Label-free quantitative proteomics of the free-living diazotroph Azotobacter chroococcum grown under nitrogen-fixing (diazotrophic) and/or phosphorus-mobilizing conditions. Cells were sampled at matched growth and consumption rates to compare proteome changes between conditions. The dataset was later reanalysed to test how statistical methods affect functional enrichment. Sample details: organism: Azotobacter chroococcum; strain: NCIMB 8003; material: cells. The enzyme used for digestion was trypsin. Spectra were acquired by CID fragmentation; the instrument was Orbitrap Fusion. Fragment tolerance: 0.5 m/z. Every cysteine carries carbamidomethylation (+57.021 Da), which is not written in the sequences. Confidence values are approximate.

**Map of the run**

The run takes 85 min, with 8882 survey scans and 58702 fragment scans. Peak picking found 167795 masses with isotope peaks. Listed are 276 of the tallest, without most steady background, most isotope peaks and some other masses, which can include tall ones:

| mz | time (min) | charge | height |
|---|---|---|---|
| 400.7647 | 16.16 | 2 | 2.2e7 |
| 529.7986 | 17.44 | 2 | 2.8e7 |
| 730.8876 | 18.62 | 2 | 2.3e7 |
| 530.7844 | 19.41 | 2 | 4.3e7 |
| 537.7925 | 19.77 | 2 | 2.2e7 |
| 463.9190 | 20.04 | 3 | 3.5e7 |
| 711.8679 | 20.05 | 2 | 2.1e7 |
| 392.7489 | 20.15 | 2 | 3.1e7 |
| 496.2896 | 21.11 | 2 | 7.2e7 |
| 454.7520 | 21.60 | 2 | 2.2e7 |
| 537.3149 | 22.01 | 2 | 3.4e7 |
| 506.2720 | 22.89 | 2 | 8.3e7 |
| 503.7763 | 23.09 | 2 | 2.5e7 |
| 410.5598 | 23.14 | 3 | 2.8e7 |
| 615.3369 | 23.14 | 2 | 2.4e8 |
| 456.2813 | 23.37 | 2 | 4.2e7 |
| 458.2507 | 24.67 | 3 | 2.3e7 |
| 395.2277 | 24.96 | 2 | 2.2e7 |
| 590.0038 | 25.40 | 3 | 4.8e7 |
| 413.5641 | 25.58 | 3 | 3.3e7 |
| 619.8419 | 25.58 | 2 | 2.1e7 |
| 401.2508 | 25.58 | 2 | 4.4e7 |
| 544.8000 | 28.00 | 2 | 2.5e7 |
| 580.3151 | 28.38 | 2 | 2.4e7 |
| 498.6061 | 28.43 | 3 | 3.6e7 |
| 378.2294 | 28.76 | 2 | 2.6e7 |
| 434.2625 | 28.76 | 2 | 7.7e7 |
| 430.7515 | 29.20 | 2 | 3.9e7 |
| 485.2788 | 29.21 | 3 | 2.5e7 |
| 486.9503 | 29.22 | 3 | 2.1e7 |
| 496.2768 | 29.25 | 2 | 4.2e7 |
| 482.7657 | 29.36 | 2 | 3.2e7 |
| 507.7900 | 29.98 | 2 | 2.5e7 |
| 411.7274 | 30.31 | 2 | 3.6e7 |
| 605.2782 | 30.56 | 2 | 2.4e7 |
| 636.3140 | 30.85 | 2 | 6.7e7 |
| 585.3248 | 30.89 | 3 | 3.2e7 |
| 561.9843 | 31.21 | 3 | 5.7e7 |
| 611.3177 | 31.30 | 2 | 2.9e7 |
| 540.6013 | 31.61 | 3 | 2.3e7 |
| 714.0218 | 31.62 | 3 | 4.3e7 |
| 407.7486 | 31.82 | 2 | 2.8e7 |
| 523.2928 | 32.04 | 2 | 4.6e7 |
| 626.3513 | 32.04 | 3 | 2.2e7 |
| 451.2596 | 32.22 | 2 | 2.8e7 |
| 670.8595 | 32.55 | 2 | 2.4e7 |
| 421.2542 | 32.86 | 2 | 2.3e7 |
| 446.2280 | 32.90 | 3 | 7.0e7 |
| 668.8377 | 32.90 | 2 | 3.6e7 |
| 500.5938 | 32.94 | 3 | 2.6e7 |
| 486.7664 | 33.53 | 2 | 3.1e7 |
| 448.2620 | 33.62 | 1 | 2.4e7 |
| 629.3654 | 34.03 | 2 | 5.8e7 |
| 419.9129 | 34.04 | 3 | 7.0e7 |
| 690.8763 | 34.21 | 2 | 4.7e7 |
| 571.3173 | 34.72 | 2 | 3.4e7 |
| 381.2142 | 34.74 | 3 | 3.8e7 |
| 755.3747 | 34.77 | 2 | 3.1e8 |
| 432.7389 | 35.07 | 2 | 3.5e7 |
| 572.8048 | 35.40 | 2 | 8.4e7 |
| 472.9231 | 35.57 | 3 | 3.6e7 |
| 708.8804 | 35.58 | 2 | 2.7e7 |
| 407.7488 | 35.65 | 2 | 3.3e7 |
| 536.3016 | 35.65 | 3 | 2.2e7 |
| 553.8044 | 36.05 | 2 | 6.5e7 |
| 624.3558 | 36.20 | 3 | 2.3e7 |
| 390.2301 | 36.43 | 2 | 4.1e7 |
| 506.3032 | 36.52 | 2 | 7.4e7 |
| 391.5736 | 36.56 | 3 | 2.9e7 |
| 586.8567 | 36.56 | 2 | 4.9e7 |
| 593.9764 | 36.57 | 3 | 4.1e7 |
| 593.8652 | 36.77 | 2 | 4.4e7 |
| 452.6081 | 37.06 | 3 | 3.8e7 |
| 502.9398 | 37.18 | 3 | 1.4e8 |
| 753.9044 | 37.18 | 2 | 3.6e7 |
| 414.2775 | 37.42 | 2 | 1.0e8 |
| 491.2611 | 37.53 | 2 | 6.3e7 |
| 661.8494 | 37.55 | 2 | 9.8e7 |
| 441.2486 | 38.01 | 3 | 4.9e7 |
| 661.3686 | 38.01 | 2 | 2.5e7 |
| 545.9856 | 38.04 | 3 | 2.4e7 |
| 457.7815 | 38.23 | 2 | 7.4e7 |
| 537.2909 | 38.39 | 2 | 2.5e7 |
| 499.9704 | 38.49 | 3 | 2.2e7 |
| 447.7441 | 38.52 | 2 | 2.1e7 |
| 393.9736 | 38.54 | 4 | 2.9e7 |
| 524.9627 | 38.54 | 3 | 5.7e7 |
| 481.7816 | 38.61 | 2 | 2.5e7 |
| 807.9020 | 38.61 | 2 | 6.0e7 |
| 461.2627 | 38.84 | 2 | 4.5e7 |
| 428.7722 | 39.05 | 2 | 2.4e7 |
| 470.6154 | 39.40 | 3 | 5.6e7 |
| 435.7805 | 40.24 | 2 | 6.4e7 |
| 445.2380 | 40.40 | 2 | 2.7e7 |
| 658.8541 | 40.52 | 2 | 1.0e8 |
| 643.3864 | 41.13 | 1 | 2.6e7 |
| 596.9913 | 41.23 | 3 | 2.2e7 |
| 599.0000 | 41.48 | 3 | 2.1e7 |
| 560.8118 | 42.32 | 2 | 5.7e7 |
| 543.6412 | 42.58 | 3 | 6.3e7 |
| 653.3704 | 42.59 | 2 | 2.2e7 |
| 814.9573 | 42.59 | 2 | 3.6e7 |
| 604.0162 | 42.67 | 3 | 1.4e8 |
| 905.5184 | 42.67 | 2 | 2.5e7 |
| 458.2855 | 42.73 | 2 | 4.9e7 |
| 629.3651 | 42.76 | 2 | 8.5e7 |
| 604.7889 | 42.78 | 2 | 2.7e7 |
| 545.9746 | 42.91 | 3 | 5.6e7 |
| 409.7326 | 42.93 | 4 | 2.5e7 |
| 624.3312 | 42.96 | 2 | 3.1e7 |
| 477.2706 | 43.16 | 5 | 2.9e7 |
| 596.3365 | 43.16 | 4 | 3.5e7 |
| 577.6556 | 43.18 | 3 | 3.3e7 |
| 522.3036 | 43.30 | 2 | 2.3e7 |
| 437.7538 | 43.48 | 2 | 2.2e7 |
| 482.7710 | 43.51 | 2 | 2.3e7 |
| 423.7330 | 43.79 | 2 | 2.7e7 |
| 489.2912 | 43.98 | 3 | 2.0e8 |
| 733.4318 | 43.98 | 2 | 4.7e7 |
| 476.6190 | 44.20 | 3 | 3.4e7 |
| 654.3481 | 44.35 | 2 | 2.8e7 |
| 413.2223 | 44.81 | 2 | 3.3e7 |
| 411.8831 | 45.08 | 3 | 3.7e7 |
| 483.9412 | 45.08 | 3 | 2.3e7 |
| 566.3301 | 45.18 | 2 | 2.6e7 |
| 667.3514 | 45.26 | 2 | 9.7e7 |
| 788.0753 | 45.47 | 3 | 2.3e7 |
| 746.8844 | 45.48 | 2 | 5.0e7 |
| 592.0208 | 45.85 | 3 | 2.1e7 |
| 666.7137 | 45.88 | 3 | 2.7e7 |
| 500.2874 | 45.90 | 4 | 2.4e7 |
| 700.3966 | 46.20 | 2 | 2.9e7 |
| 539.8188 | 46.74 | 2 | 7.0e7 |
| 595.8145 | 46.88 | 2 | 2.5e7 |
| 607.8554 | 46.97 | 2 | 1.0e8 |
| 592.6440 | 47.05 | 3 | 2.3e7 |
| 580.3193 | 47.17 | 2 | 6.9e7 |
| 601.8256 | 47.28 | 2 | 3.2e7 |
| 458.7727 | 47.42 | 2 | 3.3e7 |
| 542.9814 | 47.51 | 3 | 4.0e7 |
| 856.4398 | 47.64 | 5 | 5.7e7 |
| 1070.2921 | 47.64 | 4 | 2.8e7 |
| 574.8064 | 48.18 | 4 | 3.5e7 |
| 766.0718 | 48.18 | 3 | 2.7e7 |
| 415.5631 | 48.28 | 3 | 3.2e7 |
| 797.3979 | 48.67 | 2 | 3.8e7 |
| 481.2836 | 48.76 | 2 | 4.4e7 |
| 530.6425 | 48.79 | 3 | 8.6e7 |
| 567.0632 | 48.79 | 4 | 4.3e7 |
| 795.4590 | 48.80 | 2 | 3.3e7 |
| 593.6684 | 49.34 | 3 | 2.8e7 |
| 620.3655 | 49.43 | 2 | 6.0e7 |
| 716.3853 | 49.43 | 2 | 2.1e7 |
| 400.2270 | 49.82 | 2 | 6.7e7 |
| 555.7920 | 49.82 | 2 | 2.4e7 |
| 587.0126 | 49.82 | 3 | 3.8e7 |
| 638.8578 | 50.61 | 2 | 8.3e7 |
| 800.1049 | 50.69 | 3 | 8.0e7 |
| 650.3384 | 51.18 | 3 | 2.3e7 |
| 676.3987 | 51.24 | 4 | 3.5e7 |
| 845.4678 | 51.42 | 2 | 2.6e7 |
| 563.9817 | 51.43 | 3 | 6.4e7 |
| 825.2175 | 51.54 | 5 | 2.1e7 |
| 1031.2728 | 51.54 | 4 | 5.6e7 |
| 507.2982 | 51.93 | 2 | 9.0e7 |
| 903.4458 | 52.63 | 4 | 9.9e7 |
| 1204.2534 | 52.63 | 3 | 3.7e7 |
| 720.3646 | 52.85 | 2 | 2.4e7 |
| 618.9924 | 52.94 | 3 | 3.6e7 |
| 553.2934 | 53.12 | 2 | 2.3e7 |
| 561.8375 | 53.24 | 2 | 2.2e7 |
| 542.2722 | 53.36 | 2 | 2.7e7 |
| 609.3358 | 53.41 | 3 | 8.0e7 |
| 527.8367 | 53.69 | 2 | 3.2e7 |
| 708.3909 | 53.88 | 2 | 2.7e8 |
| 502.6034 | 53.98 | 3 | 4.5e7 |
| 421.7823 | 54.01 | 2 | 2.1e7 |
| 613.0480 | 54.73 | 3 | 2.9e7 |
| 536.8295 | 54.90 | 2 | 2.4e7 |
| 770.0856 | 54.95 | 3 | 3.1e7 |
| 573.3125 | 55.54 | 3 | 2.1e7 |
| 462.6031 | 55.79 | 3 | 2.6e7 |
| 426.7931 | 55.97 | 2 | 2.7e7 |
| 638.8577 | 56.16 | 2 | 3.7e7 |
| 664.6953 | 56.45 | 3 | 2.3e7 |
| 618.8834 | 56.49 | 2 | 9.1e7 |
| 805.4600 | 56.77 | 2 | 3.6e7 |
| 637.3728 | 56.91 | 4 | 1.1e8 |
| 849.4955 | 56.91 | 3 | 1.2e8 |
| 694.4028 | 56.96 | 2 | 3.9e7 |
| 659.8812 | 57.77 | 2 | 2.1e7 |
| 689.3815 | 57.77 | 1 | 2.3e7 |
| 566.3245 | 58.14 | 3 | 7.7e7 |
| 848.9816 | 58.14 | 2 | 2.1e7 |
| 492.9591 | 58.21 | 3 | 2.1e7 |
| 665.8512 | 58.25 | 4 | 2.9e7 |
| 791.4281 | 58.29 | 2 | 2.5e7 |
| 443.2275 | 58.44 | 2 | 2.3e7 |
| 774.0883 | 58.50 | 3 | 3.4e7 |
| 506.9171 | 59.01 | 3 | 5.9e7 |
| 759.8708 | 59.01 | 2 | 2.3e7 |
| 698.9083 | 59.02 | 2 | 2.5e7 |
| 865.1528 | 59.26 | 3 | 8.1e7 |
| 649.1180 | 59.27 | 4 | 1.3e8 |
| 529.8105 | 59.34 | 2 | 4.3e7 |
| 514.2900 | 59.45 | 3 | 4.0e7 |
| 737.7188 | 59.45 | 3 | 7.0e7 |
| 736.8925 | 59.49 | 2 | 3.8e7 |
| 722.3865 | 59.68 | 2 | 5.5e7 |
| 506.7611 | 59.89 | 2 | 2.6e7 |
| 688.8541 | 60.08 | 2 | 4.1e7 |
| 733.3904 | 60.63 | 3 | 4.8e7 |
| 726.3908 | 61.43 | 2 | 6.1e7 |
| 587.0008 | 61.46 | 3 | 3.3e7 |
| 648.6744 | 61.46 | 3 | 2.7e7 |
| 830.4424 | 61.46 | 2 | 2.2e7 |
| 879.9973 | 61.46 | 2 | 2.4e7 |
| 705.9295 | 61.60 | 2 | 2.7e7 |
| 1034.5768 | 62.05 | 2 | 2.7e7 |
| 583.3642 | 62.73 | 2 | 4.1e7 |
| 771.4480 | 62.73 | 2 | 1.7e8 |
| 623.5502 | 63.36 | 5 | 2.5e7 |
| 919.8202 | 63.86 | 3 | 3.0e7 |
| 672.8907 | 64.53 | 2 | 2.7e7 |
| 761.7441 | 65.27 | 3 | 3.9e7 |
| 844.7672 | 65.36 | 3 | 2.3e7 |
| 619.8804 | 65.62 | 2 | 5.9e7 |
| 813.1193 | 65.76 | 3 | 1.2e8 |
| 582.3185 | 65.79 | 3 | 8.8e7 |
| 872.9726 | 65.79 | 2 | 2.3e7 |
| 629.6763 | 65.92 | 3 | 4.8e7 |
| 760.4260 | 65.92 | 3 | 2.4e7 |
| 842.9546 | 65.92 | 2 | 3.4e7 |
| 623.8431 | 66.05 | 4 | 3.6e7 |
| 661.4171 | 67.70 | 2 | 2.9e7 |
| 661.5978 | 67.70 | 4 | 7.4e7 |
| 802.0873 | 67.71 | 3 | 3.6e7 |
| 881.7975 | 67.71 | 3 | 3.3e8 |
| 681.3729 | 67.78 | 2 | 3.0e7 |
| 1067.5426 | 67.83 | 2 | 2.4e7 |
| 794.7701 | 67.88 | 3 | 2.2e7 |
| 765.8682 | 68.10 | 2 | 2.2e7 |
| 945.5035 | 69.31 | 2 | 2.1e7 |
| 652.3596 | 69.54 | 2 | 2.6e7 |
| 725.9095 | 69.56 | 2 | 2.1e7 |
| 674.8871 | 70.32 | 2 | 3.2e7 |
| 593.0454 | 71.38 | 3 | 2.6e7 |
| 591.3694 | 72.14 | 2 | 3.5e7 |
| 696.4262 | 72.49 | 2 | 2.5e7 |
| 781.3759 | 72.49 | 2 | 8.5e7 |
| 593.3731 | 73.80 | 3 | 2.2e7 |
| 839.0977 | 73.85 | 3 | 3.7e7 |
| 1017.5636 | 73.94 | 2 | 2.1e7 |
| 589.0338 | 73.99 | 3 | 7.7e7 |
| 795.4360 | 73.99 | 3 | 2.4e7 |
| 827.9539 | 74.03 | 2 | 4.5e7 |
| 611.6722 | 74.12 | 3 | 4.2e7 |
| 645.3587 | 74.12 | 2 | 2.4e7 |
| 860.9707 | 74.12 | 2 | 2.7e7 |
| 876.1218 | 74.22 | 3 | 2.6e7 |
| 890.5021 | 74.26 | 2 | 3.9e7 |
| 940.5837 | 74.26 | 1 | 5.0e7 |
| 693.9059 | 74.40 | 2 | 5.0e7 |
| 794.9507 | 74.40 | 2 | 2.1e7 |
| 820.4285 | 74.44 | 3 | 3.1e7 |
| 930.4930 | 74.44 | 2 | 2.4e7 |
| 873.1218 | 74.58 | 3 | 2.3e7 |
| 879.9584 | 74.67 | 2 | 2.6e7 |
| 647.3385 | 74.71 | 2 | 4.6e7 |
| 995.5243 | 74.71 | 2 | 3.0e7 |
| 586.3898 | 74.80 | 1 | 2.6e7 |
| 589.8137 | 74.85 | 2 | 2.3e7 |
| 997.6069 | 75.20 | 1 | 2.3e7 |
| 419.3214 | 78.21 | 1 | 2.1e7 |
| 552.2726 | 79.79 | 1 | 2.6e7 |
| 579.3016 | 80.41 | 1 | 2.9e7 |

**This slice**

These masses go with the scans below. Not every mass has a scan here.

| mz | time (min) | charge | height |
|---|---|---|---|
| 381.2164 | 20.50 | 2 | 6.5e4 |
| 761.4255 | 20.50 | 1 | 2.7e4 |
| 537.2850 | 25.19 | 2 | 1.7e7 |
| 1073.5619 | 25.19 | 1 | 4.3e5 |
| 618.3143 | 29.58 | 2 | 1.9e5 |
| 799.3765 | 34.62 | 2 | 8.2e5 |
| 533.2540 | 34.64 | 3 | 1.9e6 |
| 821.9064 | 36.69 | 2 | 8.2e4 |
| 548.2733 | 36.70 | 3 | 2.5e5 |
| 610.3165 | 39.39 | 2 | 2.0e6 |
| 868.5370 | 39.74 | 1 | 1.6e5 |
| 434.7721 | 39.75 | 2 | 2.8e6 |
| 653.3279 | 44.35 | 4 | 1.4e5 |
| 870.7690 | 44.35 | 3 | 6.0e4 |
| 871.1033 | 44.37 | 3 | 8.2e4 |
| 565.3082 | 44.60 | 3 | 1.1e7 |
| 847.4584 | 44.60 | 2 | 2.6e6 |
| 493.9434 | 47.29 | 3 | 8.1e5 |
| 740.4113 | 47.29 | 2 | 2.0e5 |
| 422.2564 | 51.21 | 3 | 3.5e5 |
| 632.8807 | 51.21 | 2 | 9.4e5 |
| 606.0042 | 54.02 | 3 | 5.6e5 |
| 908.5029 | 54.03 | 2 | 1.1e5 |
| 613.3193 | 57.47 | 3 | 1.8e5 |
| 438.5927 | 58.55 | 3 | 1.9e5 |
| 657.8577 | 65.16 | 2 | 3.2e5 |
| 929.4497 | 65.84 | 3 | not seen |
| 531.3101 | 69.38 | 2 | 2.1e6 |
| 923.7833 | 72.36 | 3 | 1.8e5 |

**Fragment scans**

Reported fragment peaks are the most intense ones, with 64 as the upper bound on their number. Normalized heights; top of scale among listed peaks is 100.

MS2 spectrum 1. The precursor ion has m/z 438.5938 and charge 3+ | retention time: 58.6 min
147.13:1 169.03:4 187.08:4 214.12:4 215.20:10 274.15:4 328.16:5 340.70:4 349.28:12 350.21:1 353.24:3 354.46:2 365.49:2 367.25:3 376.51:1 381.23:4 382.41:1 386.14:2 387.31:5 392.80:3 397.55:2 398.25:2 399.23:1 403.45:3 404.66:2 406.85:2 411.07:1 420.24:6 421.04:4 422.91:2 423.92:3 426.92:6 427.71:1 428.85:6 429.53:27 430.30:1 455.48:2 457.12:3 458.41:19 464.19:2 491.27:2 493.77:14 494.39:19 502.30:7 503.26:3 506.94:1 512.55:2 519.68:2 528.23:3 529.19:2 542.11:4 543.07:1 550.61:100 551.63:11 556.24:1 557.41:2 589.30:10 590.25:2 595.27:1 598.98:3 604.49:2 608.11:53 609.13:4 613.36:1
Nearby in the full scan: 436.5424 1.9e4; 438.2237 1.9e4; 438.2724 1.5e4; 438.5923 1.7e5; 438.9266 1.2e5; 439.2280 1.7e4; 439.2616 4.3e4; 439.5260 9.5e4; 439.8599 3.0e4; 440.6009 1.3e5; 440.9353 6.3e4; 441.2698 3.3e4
Explained peaks: b2 at 214.12, y2 at 274.15, y3 at 387.31, y8 2+ at 494.39, y4 at 502.30, y4 M+1 at 503.26, y9 2+ at 550.61, y5 at 589.30, y5 M+1 at 590.25, y10 2+ at 608.11
Leading candidate: VNLRELSDLVR, probability 0.98

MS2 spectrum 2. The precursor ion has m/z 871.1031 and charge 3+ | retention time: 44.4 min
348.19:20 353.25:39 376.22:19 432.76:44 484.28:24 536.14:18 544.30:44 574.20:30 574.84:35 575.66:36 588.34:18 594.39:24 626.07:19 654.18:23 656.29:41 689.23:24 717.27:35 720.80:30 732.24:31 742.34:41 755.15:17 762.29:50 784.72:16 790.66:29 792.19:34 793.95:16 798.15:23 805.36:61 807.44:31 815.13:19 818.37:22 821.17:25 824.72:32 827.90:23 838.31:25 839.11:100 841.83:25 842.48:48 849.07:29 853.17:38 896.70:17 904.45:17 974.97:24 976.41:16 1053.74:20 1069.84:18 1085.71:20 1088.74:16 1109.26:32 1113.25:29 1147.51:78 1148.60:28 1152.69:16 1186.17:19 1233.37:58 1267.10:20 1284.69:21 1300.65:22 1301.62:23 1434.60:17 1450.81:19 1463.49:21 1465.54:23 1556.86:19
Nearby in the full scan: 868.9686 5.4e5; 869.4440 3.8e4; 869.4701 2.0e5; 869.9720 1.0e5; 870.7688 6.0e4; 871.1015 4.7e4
Explained peaks: b3-H2O at 353.25, y10 2+ at 574.20, b12 2+ at 732.24, y13 2+ at 762.29, y7 at 792.19, y14 2+ at 818.37, y21 3+ at 827.90, y8-NH3 at 904.45, b9 at 1088.74, y10 at 1147.51, y10 M+1 at 1148.60, b11 at 1300.65
Leading candidate: ELQQQGYKLPDYPEEAKTDTEK via the M+1 peak, probability 0.60

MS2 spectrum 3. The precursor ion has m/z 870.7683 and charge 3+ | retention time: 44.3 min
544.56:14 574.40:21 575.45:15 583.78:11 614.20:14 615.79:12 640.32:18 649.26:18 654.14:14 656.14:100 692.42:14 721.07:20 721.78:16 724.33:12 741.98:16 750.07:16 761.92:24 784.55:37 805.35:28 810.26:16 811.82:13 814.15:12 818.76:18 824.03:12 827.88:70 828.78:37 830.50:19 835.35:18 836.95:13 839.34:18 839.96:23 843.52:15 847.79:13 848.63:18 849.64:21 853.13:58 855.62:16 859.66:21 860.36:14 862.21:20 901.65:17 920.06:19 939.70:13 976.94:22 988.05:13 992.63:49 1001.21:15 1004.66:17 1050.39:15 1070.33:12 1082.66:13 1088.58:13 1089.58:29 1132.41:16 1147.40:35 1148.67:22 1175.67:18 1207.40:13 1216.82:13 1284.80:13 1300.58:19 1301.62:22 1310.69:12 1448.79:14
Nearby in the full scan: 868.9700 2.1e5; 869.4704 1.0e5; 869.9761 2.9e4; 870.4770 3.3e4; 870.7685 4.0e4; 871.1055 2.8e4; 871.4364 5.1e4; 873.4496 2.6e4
Explained peaks: y10 2+ at 574.40, y6 at 721.07, y13 2+ at 761.92, y21 3+ at 827.88, y17 2+ at 992.63, y9 at 1050.39, b9 at 1088.58, y10 at 1147.40, b11 at 1300.58, y11 at 1310.69
Leading candidate: ELQQQGYKLPDYPEEAKTDTEK, probability 0.90

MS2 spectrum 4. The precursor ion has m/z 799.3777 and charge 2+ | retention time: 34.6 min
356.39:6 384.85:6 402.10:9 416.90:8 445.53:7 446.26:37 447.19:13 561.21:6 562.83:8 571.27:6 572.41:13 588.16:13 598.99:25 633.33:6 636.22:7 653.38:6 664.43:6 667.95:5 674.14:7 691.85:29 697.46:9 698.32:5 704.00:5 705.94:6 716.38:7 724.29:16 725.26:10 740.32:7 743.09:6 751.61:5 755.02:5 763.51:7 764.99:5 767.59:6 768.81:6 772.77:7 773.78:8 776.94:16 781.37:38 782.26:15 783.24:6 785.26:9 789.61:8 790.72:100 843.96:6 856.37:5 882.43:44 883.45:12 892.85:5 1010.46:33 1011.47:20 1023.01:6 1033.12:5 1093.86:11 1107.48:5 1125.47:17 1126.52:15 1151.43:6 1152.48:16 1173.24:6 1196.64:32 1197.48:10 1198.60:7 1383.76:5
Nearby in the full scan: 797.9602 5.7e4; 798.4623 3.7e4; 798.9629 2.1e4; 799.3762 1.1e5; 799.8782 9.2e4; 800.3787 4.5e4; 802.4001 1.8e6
Explained peaks: b3 at 402.10, y4 at 446.26, y4 M+1 at 447.19, y5 at 561.21, b5-NH3 at 571.27, b5 at 588.16, y11 2+ at 598.99, y12 2+ at 691.85, b6 at 716.38, y6 at 724.29, y6 M+1 at 725.26, b7-H2O at 785.26, precursor-H2O 2+ at 790.72, b8-H2O at 856.37, y8 at 882.43, y8 M+1 at 883.45, y9 at 1010.46, y9 M+1 at 1011.47, y10-H2O at 1107.48, y10 at 1125.47, b10 at 1152.48, y11 at 1196.64, y11 M+1 at 1197.48
Leading candidate: NTWADKSAYDEAAR, probability 0.99

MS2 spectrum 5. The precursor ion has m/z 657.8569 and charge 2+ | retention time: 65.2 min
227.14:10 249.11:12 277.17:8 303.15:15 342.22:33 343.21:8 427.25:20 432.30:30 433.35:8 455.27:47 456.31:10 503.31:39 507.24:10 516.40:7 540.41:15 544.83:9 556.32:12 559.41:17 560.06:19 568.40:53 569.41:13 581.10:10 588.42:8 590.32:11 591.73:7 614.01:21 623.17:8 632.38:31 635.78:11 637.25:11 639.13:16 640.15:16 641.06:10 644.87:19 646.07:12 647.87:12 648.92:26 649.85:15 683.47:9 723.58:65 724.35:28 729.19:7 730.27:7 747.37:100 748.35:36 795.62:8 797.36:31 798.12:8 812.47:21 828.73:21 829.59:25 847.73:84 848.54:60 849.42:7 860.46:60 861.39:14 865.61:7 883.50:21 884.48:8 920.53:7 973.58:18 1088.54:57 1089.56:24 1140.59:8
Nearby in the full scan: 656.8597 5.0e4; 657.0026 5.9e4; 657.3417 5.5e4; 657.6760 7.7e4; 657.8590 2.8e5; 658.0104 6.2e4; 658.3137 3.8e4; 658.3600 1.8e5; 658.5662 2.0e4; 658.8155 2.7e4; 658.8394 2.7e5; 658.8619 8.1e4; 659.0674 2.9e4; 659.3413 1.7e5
Explained peaks: b2 at 227.14, y2 at 303.15, b3 at 342.22, a4 at 427.25, y3 at 432.30, y3 M+1 at 433.35, b4 at 455.27, b4 M+1 at 456.31, y4 at 503.31, a5 at 540.41, y9 2+ at 544.83, b5 at 568.40, b5 M+1 at 569.41, y5 at 632.38, precursor-H2O 2+ at 648.92, b6 at 683.47, y6 at 747.37, y6 M+1 at 748.35, b7 at 812.47, y7 at 860.46, y7 M+1 at 861.39, b8-H2O at 865.61, b8 at 883.50, b8 M+1 at 884.48, y8 at 973.58, y9 at 1088.54, y9 M+1 at 1089.56, b10 at 1140.59
Leading candidate: LIDLLDEAEQR, probability 0.99

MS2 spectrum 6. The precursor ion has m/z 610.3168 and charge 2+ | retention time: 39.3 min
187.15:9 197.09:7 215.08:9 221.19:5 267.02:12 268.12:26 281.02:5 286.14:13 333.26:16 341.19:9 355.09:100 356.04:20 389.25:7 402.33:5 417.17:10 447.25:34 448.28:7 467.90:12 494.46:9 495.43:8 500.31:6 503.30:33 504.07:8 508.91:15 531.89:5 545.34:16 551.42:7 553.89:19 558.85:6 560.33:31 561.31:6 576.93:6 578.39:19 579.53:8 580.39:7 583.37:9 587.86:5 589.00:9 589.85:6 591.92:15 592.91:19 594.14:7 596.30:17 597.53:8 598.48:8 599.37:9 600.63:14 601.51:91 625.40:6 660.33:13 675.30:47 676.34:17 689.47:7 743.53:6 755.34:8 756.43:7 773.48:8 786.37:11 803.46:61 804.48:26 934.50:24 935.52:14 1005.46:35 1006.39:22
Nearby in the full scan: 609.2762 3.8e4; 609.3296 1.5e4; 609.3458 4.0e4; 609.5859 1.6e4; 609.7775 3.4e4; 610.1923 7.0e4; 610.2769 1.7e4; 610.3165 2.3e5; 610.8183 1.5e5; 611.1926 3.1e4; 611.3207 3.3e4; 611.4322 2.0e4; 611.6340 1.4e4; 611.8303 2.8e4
Explained peaks: a2 at 187.15, b2-H2O at 197.09, b2 at 215.08, b3-H2O at 268.12, b3 at 286.14, y3 at 333.26, a4 at 389.25, y7 2+ at 402.33, b4 at 417.17, y4 at 447.25, y4 M+1 at 448.28, y8 2+ at 467.90, y9 2+ at 503.30, b5 at 545.34, y10 2+ at 553.89, y5 at 560.33, y5 M+1 at 561.31, precursor-H2O 2+ at 601.51, b6 at 660.33, y6 at 675.30, y6 M+1 at 676.34, b7-H2O at 755.34, b7 at 773.48, y7-NH3 at 786.37, y7 at 803.46, y7 M+1 at 804.48, y8 at 934.50, y8 M+1 at 935.52, y9 at 1005.46, y9 M+1 at 1006.39
Leading candidate: LTAMQDINSAR, probability 0.99

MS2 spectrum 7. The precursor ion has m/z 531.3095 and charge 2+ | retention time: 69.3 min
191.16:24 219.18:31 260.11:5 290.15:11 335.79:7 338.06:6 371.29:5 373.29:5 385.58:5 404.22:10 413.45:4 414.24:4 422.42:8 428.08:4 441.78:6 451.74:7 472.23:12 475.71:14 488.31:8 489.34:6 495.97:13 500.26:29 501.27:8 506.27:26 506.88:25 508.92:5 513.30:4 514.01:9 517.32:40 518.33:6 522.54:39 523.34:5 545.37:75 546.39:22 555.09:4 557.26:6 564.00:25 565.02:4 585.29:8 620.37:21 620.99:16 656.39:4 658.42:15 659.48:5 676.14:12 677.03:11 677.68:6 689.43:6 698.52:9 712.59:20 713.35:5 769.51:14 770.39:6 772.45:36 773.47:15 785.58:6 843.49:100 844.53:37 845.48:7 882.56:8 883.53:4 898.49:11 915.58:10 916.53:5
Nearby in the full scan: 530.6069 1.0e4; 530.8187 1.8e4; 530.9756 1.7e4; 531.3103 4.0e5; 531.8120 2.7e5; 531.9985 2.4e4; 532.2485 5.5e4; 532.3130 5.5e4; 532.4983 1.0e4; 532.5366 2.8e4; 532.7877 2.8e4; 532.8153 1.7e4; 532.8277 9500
Explained peaks: a2 at 191.16, b2 at 219.18, y2 at 260.11, b3 at 290.15, y3 at 373.29, b4 at 404.22, y8 2+ at 422.42, y4 at 488.31, y9 2+ at 495.97, b5-NH3 at 500.26, b5-NH3 M+1 at 501.27, b5 at 517.32, b5 M+1 at 518.33, precursor-H2O 2+ at 522.54, y5 at 545.37, y5 M+1 at 546.39, b6-NH3 at 557.26, y6 at 658.42, y6 M+1 at 659.48, b7 at 689.43, y7 at 772.45, y7 M+1 at 773.47, y8 at 843.49, y8 M+1 at 844.53, b9-NH3 at 898.49, b9 at 915.58, b9 M+1 at 916.53
Leading candidate: AFANLGDLLK, probability 0.99

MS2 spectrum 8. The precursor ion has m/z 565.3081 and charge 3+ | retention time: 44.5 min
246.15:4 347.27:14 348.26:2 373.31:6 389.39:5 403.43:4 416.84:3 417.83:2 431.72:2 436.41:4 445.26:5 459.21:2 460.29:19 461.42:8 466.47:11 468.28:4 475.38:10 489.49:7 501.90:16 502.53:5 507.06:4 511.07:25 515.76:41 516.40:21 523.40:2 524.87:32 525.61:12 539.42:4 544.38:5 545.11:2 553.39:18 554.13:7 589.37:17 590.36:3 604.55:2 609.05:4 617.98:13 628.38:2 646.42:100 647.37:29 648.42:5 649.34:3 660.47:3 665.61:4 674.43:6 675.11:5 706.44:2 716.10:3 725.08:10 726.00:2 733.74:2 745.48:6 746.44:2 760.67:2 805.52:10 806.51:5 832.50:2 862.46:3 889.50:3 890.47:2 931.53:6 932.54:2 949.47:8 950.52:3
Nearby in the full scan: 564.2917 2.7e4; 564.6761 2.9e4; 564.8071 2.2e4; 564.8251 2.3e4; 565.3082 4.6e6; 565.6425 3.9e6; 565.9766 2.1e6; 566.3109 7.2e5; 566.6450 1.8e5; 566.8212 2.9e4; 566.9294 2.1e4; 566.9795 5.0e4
Explained peaks: y2 at 246.15, y3 at 347.27, y7 2+ at 373.31, y8 2+ at 416.84, y9 2+ at 445.26, y4 at 460.29, y4 M+1 at 461.42, b9-H2O 2+ at 466.47, b9 2+ at 475.38, y15 3+ at 511.07, b10-H2O 2+ at 515.76, b10 2+ at 524.87, b11 2+ at 553.39, y5 at 589.37, y5 M+1 at 590.36, b12 2+ at 617.98, y6-H2O at 628.38, y6 at 646.42, y6 M+1 at 647.37, b13 2+ at 674.43, b6 at 706.44, b14 2+ at 725.08, y7 at 745.48, y7 M+1 at 746.44, b7 at 805.52, b7 M+1 at 806.51, y8 at 832.50, b8 at 862.46, y9 at 889.50, y9 M+1 at 890.47, b9-H2O at 931.53, b9 at 949.47, b9 M+1 at 950.52
Leading candidate: YSRIEGVGSVGEITAR, probability 0.99

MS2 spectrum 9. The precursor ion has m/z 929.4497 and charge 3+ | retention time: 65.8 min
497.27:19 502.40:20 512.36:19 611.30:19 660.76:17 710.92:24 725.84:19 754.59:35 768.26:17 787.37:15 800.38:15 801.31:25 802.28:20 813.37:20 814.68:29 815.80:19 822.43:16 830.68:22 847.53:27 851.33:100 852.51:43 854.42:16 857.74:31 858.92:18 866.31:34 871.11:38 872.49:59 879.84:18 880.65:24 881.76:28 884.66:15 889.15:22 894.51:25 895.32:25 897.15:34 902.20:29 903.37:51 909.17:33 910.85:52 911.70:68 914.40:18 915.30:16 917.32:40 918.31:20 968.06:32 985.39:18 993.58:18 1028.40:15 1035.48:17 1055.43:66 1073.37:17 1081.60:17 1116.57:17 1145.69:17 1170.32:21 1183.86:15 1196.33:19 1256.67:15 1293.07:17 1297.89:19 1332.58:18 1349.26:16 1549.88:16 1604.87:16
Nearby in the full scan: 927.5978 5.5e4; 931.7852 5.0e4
Explained peaks: b7 at 768.26, y7 at 851.33, y7 M+1 at 852.51, b16 2+ at 866.31, b17 2+ at 894.51, y16 2+ at 917.32, b18 2+ at 968.06, b10-NH3 at 1035.48, y9 at 1055.43, b21-H2O 2+ at 1145.69
Leading candidate: LLRDNGVNAVEVADYTGFPEM[Oxidation]MDGR via the M+1 peak, probability 0.40; alternatively LLRDNGVNAVEVADYTGFPEMM[Oxidation]DGR via the M+1 peak, probability 0.35
The fragments leave the site open.

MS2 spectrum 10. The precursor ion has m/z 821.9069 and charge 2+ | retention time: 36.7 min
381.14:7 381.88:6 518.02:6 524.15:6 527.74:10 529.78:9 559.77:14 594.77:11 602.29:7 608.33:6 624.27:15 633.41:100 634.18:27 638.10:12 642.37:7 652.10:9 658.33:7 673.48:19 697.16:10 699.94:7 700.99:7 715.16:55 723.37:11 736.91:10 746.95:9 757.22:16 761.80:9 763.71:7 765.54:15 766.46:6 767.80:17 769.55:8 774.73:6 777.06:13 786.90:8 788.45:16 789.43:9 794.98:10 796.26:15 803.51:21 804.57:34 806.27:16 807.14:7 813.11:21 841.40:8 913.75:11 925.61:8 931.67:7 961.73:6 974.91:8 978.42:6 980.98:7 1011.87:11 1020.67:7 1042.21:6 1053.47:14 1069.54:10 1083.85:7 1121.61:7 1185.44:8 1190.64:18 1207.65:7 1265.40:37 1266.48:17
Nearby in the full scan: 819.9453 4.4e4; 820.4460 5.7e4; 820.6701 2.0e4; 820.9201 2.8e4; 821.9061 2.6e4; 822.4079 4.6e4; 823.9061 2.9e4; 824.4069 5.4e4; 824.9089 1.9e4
Explained peaks: y5 at 602.29, y11 2+ at 633.41, y6 at 673.48, y12 2+ at 715.16, y7 at 788.45, y7 M+1 at 789.43, precursor-H2O 2+ at 813.11, y8 at 925.61, y9 at 1053.47, y11 at 1265.40, y11 M+1 at 1266.48
Leading candidate: TLYPDQHDAGLQER, probability 0.95

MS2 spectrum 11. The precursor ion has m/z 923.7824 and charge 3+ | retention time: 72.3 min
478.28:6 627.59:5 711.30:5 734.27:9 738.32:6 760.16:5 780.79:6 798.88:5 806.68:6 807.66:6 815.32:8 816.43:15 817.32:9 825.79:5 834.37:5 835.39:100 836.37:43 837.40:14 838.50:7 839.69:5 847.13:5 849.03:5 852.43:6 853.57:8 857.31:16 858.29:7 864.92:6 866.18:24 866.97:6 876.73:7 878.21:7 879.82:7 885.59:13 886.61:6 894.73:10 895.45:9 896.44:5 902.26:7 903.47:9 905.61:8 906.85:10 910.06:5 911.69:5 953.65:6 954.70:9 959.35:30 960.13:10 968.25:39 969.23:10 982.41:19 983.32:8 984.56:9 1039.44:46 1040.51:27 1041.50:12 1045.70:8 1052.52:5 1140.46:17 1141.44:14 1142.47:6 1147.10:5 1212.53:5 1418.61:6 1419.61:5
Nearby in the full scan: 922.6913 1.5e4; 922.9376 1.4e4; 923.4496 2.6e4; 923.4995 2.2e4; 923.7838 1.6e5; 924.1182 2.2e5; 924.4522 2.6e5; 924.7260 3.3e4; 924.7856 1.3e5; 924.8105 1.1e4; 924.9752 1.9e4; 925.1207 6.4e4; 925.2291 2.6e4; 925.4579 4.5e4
Explained peaks: y4 at 478.28, b14 2+ at 734.27, y6 at 738.32, b15 2+ at 815.32, y7 at 835.39, y7 M+1 at 836.37, b16-H2O 2+ or b16-NH3 2+ at 857.31, b16 2+ at 866.18, b17-H2O 2+ at 885.59, b17 2+ at 894.73, b9 at 953.65, b18-H2O 2+ or b18-NH3 2+ at 959.35, b18 2+ at 968.25, y8 at 982.41, y8 M+1 at 983.32, y9 at 1039.44, y9 M+1 at 1040.51, b10 at 1052.52, y10 at 1140.46, y10 M+1 at 1141.44, y12 at 1418.61, y12 M+1 at 1419.61
Leading candidate: LLRDNGVNAVEVADYTGFPEMMDGR, probability 0.90

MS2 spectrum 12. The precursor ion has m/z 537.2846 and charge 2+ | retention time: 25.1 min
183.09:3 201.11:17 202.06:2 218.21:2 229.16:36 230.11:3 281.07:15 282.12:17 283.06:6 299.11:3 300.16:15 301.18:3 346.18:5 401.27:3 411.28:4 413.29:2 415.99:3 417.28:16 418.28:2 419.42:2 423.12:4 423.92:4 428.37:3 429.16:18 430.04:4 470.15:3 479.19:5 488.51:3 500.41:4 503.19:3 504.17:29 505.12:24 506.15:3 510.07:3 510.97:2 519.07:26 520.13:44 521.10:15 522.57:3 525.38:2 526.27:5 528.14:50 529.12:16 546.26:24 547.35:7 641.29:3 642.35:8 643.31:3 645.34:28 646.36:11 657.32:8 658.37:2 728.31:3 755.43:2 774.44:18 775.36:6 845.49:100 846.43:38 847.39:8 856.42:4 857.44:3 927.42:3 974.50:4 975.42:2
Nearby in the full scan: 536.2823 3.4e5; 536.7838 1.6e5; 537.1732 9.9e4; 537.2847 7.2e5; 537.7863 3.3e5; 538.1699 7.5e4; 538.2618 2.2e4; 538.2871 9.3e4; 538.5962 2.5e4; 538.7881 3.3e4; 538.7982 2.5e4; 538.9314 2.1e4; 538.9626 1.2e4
Explained peaks: a2 or y2-NH3 at 201.11, y2 at 218.21, b2 at 229.16, b3-H2O at 282.12, b3 at 300.16, y3 at 346.18, a4 at 401.27, b4-H2O at 411.28, y4 at 417.28, y4 M+1 at 418.28, b4 at 429.16, b4 M+1 at 430.04, precursor-H2O 2+ at 528.14, y5 at 546.26, y5 M+1 at 547.35, y6 at 645.34, y6 M+1 at 646.36, b6 at 657.32, b6 M+1 at 658.37, b7 at 728.31, y7 at 774.44, y7 M+1 at 775.36, y8 at 845.49, y8 M+1 at 846.43, b8 at 856.42, b9 at 927.42, y9 at 974.50, y9 M+1 at 975.42
Leading candidate: VEAEVEAQAK, probability 0.99

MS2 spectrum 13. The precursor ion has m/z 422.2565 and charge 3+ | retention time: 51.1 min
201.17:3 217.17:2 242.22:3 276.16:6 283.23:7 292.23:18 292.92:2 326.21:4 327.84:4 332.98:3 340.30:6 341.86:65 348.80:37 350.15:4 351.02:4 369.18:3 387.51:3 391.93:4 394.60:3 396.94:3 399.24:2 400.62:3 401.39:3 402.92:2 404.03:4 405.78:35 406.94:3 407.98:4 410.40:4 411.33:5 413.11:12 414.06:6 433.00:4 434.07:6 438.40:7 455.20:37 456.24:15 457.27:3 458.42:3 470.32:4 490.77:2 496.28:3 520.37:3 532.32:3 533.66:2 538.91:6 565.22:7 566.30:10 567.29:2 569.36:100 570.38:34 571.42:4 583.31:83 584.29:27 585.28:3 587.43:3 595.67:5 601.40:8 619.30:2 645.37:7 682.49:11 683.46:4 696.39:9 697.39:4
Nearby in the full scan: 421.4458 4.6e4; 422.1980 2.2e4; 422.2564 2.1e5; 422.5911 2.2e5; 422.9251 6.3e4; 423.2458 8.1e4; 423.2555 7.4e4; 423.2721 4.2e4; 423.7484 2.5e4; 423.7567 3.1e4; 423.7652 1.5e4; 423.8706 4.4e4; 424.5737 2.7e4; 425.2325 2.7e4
Explained peaks: y5 2+ at 292.23, y3 at 326.21, b6 2+ at 341.86, y6 2+ at 348.80, b3 at 369.18, y4 at 455.20, y5-NH3 at 566.30, y5-NH3 M+1 at 567.29, b5 at 569.36, b5 M+1 at 570.38, y5 at 583.31, y5 M+1 at 584.29, b6 at 682.49, b6 M+1 at 683.46, y6 at 696.39, y6 M+1 at 697.39
Leading candidate: RVLSLLQEHLG, probability 0.99

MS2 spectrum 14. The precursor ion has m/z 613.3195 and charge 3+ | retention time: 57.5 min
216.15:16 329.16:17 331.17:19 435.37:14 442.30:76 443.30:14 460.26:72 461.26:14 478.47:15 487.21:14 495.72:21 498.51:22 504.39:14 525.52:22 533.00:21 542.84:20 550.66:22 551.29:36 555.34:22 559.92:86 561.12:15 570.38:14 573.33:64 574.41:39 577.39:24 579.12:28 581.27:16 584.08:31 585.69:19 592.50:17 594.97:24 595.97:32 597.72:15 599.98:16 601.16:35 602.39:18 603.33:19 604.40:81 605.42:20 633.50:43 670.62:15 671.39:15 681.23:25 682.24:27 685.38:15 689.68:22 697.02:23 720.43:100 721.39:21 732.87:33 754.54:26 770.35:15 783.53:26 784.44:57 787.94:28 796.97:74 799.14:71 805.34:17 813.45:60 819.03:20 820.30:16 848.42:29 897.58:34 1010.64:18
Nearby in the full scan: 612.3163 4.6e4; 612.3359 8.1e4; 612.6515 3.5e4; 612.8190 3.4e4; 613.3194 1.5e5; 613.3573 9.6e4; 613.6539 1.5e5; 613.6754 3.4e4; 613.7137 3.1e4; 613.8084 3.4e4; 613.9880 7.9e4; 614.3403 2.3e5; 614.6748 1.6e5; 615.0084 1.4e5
Explained peaks: y3 at 331.17, y4 at 460.26, y4 M+1 at 461.26, b8 2+ at 495.72, y8 2+ at 498.51, b9 2+ at 559.92, y5 at 573.33, b10 2+ at 633.50, y6 at 720.43, y6 M+1 at 721.39, b12 2+ at 754.54, y7 at 848.42
Leading candidate: TERLNNDFQFIEVGR, probability 0.98

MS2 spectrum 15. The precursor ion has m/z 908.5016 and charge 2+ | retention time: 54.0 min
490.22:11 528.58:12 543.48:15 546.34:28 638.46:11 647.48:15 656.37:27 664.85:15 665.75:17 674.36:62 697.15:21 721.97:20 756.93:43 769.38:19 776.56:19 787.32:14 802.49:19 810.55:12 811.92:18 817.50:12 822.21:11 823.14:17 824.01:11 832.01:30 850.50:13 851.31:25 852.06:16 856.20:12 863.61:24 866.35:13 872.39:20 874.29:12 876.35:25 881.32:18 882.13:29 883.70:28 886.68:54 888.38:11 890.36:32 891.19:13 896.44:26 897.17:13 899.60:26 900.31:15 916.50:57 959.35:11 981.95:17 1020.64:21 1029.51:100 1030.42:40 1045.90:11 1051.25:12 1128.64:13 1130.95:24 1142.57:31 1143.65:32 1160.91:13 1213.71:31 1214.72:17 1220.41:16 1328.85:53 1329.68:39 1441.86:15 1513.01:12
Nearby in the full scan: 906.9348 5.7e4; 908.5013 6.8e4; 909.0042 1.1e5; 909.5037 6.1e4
Explained peaks: y5 at 546.34, y6-H2O or b7-H2O at 656.37, y12 2+ at 664.85, y6 or b7 at 674.36, y14 2+ at 756.93, b8-H2O at 769.38, b8 at 787.32, y7 at 802.49, precursor-H2O 2+ at 899.60, y8 at 916.50, y9 at 1029.51, y9 M+1 at 1030.42, y10 or b11 at 1142.57, y11 at 1213.71, y11 M+1 at 1214.72, y12 at 1328.85, y12 M+1 at 1329.68, y13 at 1441.86
Leading candidate: TAMAIDAIINQKNSGIR, probability 0.99

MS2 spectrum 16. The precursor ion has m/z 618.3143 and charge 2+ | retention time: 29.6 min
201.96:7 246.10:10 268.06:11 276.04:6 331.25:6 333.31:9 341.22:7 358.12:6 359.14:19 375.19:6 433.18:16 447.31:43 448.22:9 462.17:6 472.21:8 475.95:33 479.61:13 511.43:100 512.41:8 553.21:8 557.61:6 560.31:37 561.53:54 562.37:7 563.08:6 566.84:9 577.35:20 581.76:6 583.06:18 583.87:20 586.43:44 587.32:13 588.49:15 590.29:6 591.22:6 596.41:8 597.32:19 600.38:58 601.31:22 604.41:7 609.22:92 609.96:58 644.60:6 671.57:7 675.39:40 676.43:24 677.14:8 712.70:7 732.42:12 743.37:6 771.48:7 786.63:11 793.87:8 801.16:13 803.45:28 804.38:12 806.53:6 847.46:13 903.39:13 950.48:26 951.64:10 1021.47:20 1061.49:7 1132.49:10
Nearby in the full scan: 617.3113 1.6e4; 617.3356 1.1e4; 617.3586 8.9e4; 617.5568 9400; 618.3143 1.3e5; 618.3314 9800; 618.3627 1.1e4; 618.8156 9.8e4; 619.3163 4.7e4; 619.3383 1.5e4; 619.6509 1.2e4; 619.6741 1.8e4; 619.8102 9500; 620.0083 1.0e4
Compared with scan 6, the neutral mass is about 16.00 Da heavier. The peaks in common include that scan's y3, y4, y5, y6 and y7. Moved by the same mass, divided by the ion's charge: that scan's b4 to 433.18, y8 to 950.48, y8 2+ to 475.95, y9 to 1021.47, y9 2+ to 511.43.
Explained peaks: y2 at 246.10, y3 at 333.31, b4 at 433.18, y4 at 447.31, y4 M+1 at 448.22, y8 2+ at 475.95, y9 2+ at 511.43, y5 at 560.31, precursor-H2O 2+ at 609.22, y6 at 675.39, b7-H2O at 771.48, y7 at 803.45, y7 M+1 at 804.38, b8 at 903.39, y8 at 950.48, y8 M+1 at 951.64, y9 at 1021.47, b10 at 1061.49
Leading candidate: LTAM[Oxidation]QDINSAR, probability 0.99

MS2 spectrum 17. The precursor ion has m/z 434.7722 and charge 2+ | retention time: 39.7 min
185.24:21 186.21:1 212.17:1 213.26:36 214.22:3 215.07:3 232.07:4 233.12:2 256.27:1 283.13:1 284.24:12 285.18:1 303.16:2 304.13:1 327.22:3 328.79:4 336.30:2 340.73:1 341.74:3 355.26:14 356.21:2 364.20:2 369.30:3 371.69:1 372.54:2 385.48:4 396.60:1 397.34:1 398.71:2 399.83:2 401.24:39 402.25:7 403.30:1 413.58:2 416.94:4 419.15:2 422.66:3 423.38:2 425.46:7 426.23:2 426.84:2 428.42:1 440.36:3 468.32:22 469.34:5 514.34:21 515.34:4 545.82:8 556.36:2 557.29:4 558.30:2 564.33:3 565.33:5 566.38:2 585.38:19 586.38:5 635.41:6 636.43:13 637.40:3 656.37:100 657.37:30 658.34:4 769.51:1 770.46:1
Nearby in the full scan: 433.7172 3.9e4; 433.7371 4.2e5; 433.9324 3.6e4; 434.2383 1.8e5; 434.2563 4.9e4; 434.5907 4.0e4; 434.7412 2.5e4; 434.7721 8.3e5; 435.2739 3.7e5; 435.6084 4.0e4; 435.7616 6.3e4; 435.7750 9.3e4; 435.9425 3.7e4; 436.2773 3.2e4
Explained peaks: a2 at 185.24, b2 at 213.26, b3 at 284.24, a4 at 327.22, y6 2+ at 328.79, b4 at 355.26, b4 M+1 at 356.21, y3 at 401.24, y3 M+1 at 402.25, a5 at 440.36, b5 at 468.32, b5 M+1 at 469.34, y4 at 514.34, y4 M+1 at 515.34, b6 at 565.33, b6 M+1 at 566.38, y5 at 585.38, y5 M+1 at 586.38, y6 at 656.37, y6 M+1 at 657.37
Leading candidate: VLAALPER, probability 0.99

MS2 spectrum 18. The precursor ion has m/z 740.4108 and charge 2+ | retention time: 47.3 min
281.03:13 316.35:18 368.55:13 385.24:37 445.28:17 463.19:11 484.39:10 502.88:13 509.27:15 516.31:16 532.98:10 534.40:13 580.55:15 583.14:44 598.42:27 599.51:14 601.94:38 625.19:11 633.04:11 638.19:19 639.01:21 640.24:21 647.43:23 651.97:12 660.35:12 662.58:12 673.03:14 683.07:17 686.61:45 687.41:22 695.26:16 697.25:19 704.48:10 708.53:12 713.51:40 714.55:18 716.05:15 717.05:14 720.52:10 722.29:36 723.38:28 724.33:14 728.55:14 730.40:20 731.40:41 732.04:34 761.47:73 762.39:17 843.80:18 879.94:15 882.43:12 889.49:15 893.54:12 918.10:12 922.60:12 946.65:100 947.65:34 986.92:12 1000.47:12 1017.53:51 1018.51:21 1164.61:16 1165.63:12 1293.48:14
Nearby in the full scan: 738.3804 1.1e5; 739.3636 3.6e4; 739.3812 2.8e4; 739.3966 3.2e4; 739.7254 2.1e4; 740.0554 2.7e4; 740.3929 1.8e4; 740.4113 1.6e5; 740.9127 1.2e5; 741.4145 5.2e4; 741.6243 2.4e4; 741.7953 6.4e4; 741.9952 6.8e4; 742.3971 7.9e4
Explained peaks: b3 at 316.35, y3 at 385.24, b4-H2O or y7 2+ at 445.28, b4 at 463.19, y4 at 484.39, b5-H2O at 516.31, b5 at 534.40, y10 2+ at 583.14, y5 at 598.42, y5 M+1 at 599.51, y11 2+ at 647.43, precursor-H2O 2+ at 731.40, y6 at 761.47, y6 M+1 at 762.39, b8 at 882.43, y7 at 889.49, y8 at 946.65, y8 M+1 at 947.65, y9 at 1017.53, y9 M+1 at 1018.51, y10 at 1164.61, y10 M+1 at 1165.63
Leading candidate: SVEFAGKYNVPLR, probability 0.99

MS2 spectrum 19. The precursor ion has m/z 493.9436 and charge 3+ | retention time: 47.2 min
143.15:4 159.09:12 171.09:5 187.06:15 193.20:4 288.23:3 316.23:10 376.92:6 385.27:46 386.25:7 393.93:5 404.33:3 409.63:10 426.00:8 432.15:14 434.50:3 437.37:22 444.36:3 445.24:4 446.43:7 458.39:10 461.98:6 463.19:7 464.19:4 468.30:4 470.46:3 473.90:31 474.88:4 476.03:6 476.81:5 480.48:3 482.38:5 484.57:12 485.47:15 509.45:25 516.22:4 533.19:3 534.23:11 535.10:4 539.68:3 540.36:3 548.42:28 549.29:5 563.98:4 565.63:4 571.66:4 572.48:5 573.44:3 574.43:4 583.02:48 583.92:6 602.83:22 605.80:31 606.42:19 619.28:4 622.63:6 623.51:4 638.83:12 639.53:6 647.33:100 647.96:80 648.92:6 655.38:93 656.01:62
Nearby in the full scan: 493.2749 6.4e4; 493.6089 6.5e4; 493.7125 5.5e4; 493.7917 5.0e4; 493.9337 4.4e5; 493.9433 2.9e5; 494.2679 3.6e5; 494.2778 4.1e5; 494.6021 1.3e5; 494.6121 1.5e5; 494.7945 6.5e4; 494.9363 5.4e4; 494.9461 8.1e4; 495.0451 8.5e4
Same neutral mass as scan 18, at another charge and at about the same time. The peaks in common include scan 18's b3, b4, b5, y3, y4, y10 2+ and y11 2+.
Explained peaks: a2 at 159.09, b2 at 187.06, b3 at 316.23, y3 at 385.27, y3 M+1 at 386.25, y11 3+ at 432.15, b4 at 463.19, y8 2+ at 473.90, y4 at 484.57, y9 2+ at 509.45, b5 at 534.23, b5 M+1 at 535.10, b10 2+ at 548.42, y10 2+ at 583.02, y11 2+ at 647.33
Leading candidate: SVEFAGKYNVPLR, probability 0.99

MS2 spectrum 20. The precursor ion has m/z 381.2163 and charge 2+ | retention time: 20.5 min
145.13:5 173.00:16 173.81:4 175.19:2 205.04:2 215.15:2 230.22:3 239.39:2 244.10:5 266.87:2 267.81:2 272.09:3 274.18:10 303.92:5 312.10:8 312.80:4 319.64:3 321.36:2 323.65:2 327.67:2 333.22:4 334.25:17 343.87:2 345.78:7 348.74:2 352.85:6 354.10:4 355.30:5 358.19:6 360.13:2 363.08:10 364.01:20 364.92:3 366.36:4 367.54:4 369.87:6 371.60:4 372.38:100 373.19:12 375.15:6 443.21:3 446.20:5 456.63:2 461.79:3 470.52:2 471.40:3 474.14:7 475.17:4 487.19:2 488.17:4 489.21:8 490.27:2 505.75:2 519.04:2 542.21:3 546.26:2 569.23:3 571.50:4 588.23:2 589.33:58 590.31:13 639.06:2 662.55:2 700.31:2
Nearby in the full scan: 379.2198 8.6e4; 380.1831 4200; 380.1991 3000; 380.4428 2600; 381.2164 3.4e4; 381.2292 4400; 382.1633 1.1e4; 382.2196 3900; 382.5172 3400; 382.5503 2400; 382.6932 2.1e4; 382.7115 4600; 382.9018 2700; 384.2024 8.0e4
Explained peaks: a2 at 145.13, b2 at 173.00, y2 at 274.18, precursor-H2O 2+ at 372.38, b5 at 488.17, b6-H2O at 569.23, y5 at 589.33, y5 M+1 at 590.31
Leading candidate: ATDTVVR, probability 0.95

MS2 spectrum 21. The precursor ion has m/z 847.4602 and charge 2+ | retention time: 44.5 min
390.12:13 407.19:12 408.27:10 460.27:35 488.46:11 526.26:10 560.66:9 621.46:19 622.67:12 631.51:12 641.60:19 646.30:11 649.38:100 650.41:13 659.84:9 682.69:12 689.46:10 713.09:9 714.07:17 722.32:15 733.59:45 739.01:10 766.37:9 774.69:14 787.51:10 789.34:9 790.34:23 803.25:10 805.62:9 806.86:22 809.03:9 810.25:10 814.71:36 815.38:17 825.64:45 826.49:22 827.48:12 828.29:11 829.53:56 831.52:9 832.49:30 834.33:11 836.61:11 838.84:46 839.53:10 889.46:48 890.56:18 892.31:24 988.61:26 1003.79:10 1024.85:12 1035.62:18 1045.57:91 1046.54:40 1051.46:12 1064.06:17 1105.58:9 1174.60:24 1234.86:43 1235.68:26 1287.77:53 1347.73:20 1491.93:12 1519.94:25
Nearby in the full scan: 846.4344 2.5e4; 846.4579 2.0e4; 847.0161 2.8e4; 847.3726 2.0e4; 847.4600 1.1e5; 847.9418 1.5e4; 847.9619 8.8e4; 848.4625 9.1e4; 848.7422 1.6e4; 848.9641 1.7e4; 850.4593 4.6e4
Same neutral mass as scan 8, in a different charge state and at about the same time. The peaks in common include that scan's y4, y6, y8 and y9.
Explained peaks: b3-NH3 at 390.12, b3 at 407.19, y4 at 460.27, a5 at 621.46, y6 at 646.30, b5 at 649.38, b5 M+1 at 650.41, b6-NH3 at 689.46, b7-H2O at 787.51, y8 at 832.49, precursor-H2O 2+ at 838.84, y9 at 889.46, y9 M+1 at 890.56, y10 at 988.61, y11 at 1045.57, y11 M+1 at 1046.54, b11 at 1105.58, y12 at 1174.60, y13 at 1287.77, b13 at 1347.73, b15 at 1519.94
Leading candidate: YSRIEGVGSVGEITAR, probability 0.99

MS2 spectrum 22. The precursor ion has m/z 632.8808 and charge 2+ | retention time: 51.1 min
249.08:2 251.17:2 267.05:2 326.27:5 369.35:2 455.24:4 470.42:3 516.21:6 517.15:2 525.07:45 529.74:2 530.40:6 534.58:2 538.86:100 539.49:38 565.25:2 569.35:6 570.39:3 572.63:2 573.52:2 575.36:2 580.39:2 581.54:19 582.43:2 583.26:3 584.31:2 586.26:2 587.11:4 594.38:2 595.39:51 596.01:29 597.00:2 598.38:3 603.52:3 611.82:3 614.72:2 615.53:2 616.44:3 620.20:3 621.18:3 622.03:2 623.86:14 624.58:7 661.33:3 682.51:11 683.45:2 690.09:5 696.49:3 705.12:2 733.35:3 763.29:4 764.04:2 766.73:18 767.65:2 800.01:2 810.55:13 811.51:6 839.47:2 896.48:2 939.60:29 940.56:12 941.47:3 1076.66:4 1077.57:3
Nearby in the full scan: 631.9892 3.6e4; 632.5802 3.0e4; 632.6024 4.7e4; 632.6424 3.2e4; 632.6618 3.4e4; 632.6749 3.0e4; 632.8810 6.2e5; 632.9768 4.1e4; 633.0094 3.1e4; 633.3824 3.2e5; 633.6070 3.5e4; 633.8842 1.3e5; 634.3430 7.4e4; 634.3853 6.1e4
Same neutral mass as scan 13, in a different charge state and at about the same time. The peaks in common include scan 13's b3, b5, b6, y3, y4, y5 and y6.
Explained peaks: y3 at 326.27, b3 at 369.35, y4 at 455.24, b9 2+ at 538.86, b5 at 569.35, b5 M+1 at 570.39, y5 at 583.26, b10 2+ at 595.39, precursor-H2O 2+ at 623.86, b6 at 682.51, b6 M+1 at 683.45, y6 at 696.49, b7 at 810.55, b7 M+1 at 811.51, y8 at 896.48, b8 at 939.60, b8 M+1 at 940.56, b9 at 1076.66, b9 M+1 at 1077.57
Leading candidate: RVLSLLQEHLG, probability 0.99

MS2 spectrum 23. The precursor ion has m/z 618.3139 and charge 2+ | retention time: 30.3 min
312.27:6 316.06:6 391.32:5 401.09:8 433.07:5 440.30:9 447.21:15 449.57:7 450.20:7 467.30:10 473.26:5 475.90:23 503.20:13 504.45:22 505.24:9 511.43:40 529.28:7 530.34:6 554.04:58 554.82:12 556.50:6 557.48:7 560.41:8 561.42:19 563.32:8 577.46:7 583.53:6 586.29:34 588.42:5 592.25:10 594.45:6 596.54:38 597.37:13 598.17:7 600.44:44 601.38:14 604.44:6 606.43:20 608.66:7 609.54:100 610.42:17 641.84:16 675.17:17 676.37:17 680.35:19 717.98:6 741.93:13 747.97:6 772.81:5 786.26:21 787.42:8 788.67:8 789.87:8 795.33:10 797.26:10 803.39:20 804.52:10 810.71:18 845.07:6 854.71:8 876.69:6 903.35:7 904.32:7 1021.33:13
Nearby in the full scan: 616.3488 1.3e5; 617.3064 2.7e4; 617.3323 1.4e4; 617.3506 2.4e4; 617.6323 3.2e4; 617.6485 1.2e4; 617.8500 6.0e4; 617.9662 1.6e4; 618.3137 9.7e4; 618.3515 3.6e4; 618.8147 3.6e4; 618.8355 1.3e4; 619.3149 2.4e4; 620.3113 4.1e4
The same precursor as scan 16. Recurring here: scan 16's b8, y4, y5, y6, y7, y8 2+, y9 and y9 2+.
Explained peaks: y3-NH3 at 316.06, b4 at 433.07, y4 at 447.21, y8 2+ at 475.90, y9 2+ at 511.43, y5 at 560.41, b5 at 561.42, precursor-H2O 2+ at 609.54, y6 at 675.17, b6 at 676.37, y7-NH3 at 786.26, y7-NH3 M+1 at 787.42, y7 at 803.39, y7 M+1 at 804.52, b8 at 903.35, y9 at 1021.33
Leading candidate: LTAM[Oxidation]QDINSAR, probability 0.99

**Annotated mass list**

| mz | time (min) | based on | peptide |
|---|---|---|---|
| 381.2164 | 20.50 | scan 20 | ATDTVVR |
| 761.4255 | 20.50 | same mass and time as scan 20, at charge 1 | ATDTVVR |
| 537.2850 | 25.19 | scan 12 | VEAEVEAQAK |
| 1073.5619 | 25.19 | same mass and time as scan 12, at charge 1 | VEAEVEAQAK |
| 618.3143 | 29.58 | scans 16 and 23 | LTAM[Oxidation]QDINSAR |
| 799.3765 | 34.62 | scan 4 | NTWADKSAYDEAAR |
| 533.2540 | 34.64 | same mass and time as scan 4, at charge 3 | NTWADKSAYDEAAR |
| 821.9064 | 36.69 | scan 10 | TLYPDQHDAGLQER |
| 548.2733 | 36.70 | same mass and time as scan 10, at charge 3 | TLYPDQHDAGLQER |
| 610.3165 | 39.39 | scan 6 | LTAMQDINSAR |
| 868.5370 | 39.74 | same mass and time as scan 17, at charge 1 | VLAALPER |
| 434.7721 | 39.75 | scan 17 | VLAALPER |
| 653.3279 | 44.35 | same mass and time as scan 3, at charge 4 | ELQQQGYKLPDYPEEAKTDTEK |
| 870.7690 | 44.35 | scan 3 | ELQQQGYKLPDYPEEAKTDTEK |
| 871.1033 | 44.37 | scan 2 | ELQQQGYKLPDYPEEAKTDTEK via the M+1 peak (uncertain) |
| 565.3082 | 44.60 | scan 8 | YSRIEGVGSVGEITAR |
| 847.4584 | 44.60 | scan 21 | YSRIEGVGSVGEITAR |
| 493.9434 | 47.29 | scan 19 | SVEFAGKYNVPLR |
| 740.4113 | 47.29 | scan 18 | SVEFAGKYNVPLR |
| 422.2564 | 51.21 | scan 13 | RVLSLLQEHLG |
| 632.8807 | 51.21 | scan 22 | RVLSLLQEHLG |
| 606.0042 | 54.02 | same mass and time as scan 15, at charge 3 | TAMAIDAIINQKNSGIR |
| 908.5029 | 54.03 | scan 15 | TAMAIDAIINQKNSGIR |
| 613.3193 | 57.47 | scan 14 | TERLNNDFQFIEVGR |
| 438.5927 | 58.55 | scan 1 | VNLRELSDLVR |
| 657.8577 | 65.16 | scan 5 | LIDLLDEAEQR |
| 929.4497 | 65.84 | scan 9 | LLRDNGVNAVEVADYTGFPEM[Oxidation]MDGR via the M+1 peak (only a guess) |
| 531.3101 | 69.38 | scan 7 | AFANLGDLLK |
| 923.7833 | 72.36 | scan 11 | LLRDNGVNAVEVADYTGFPEMMDGR |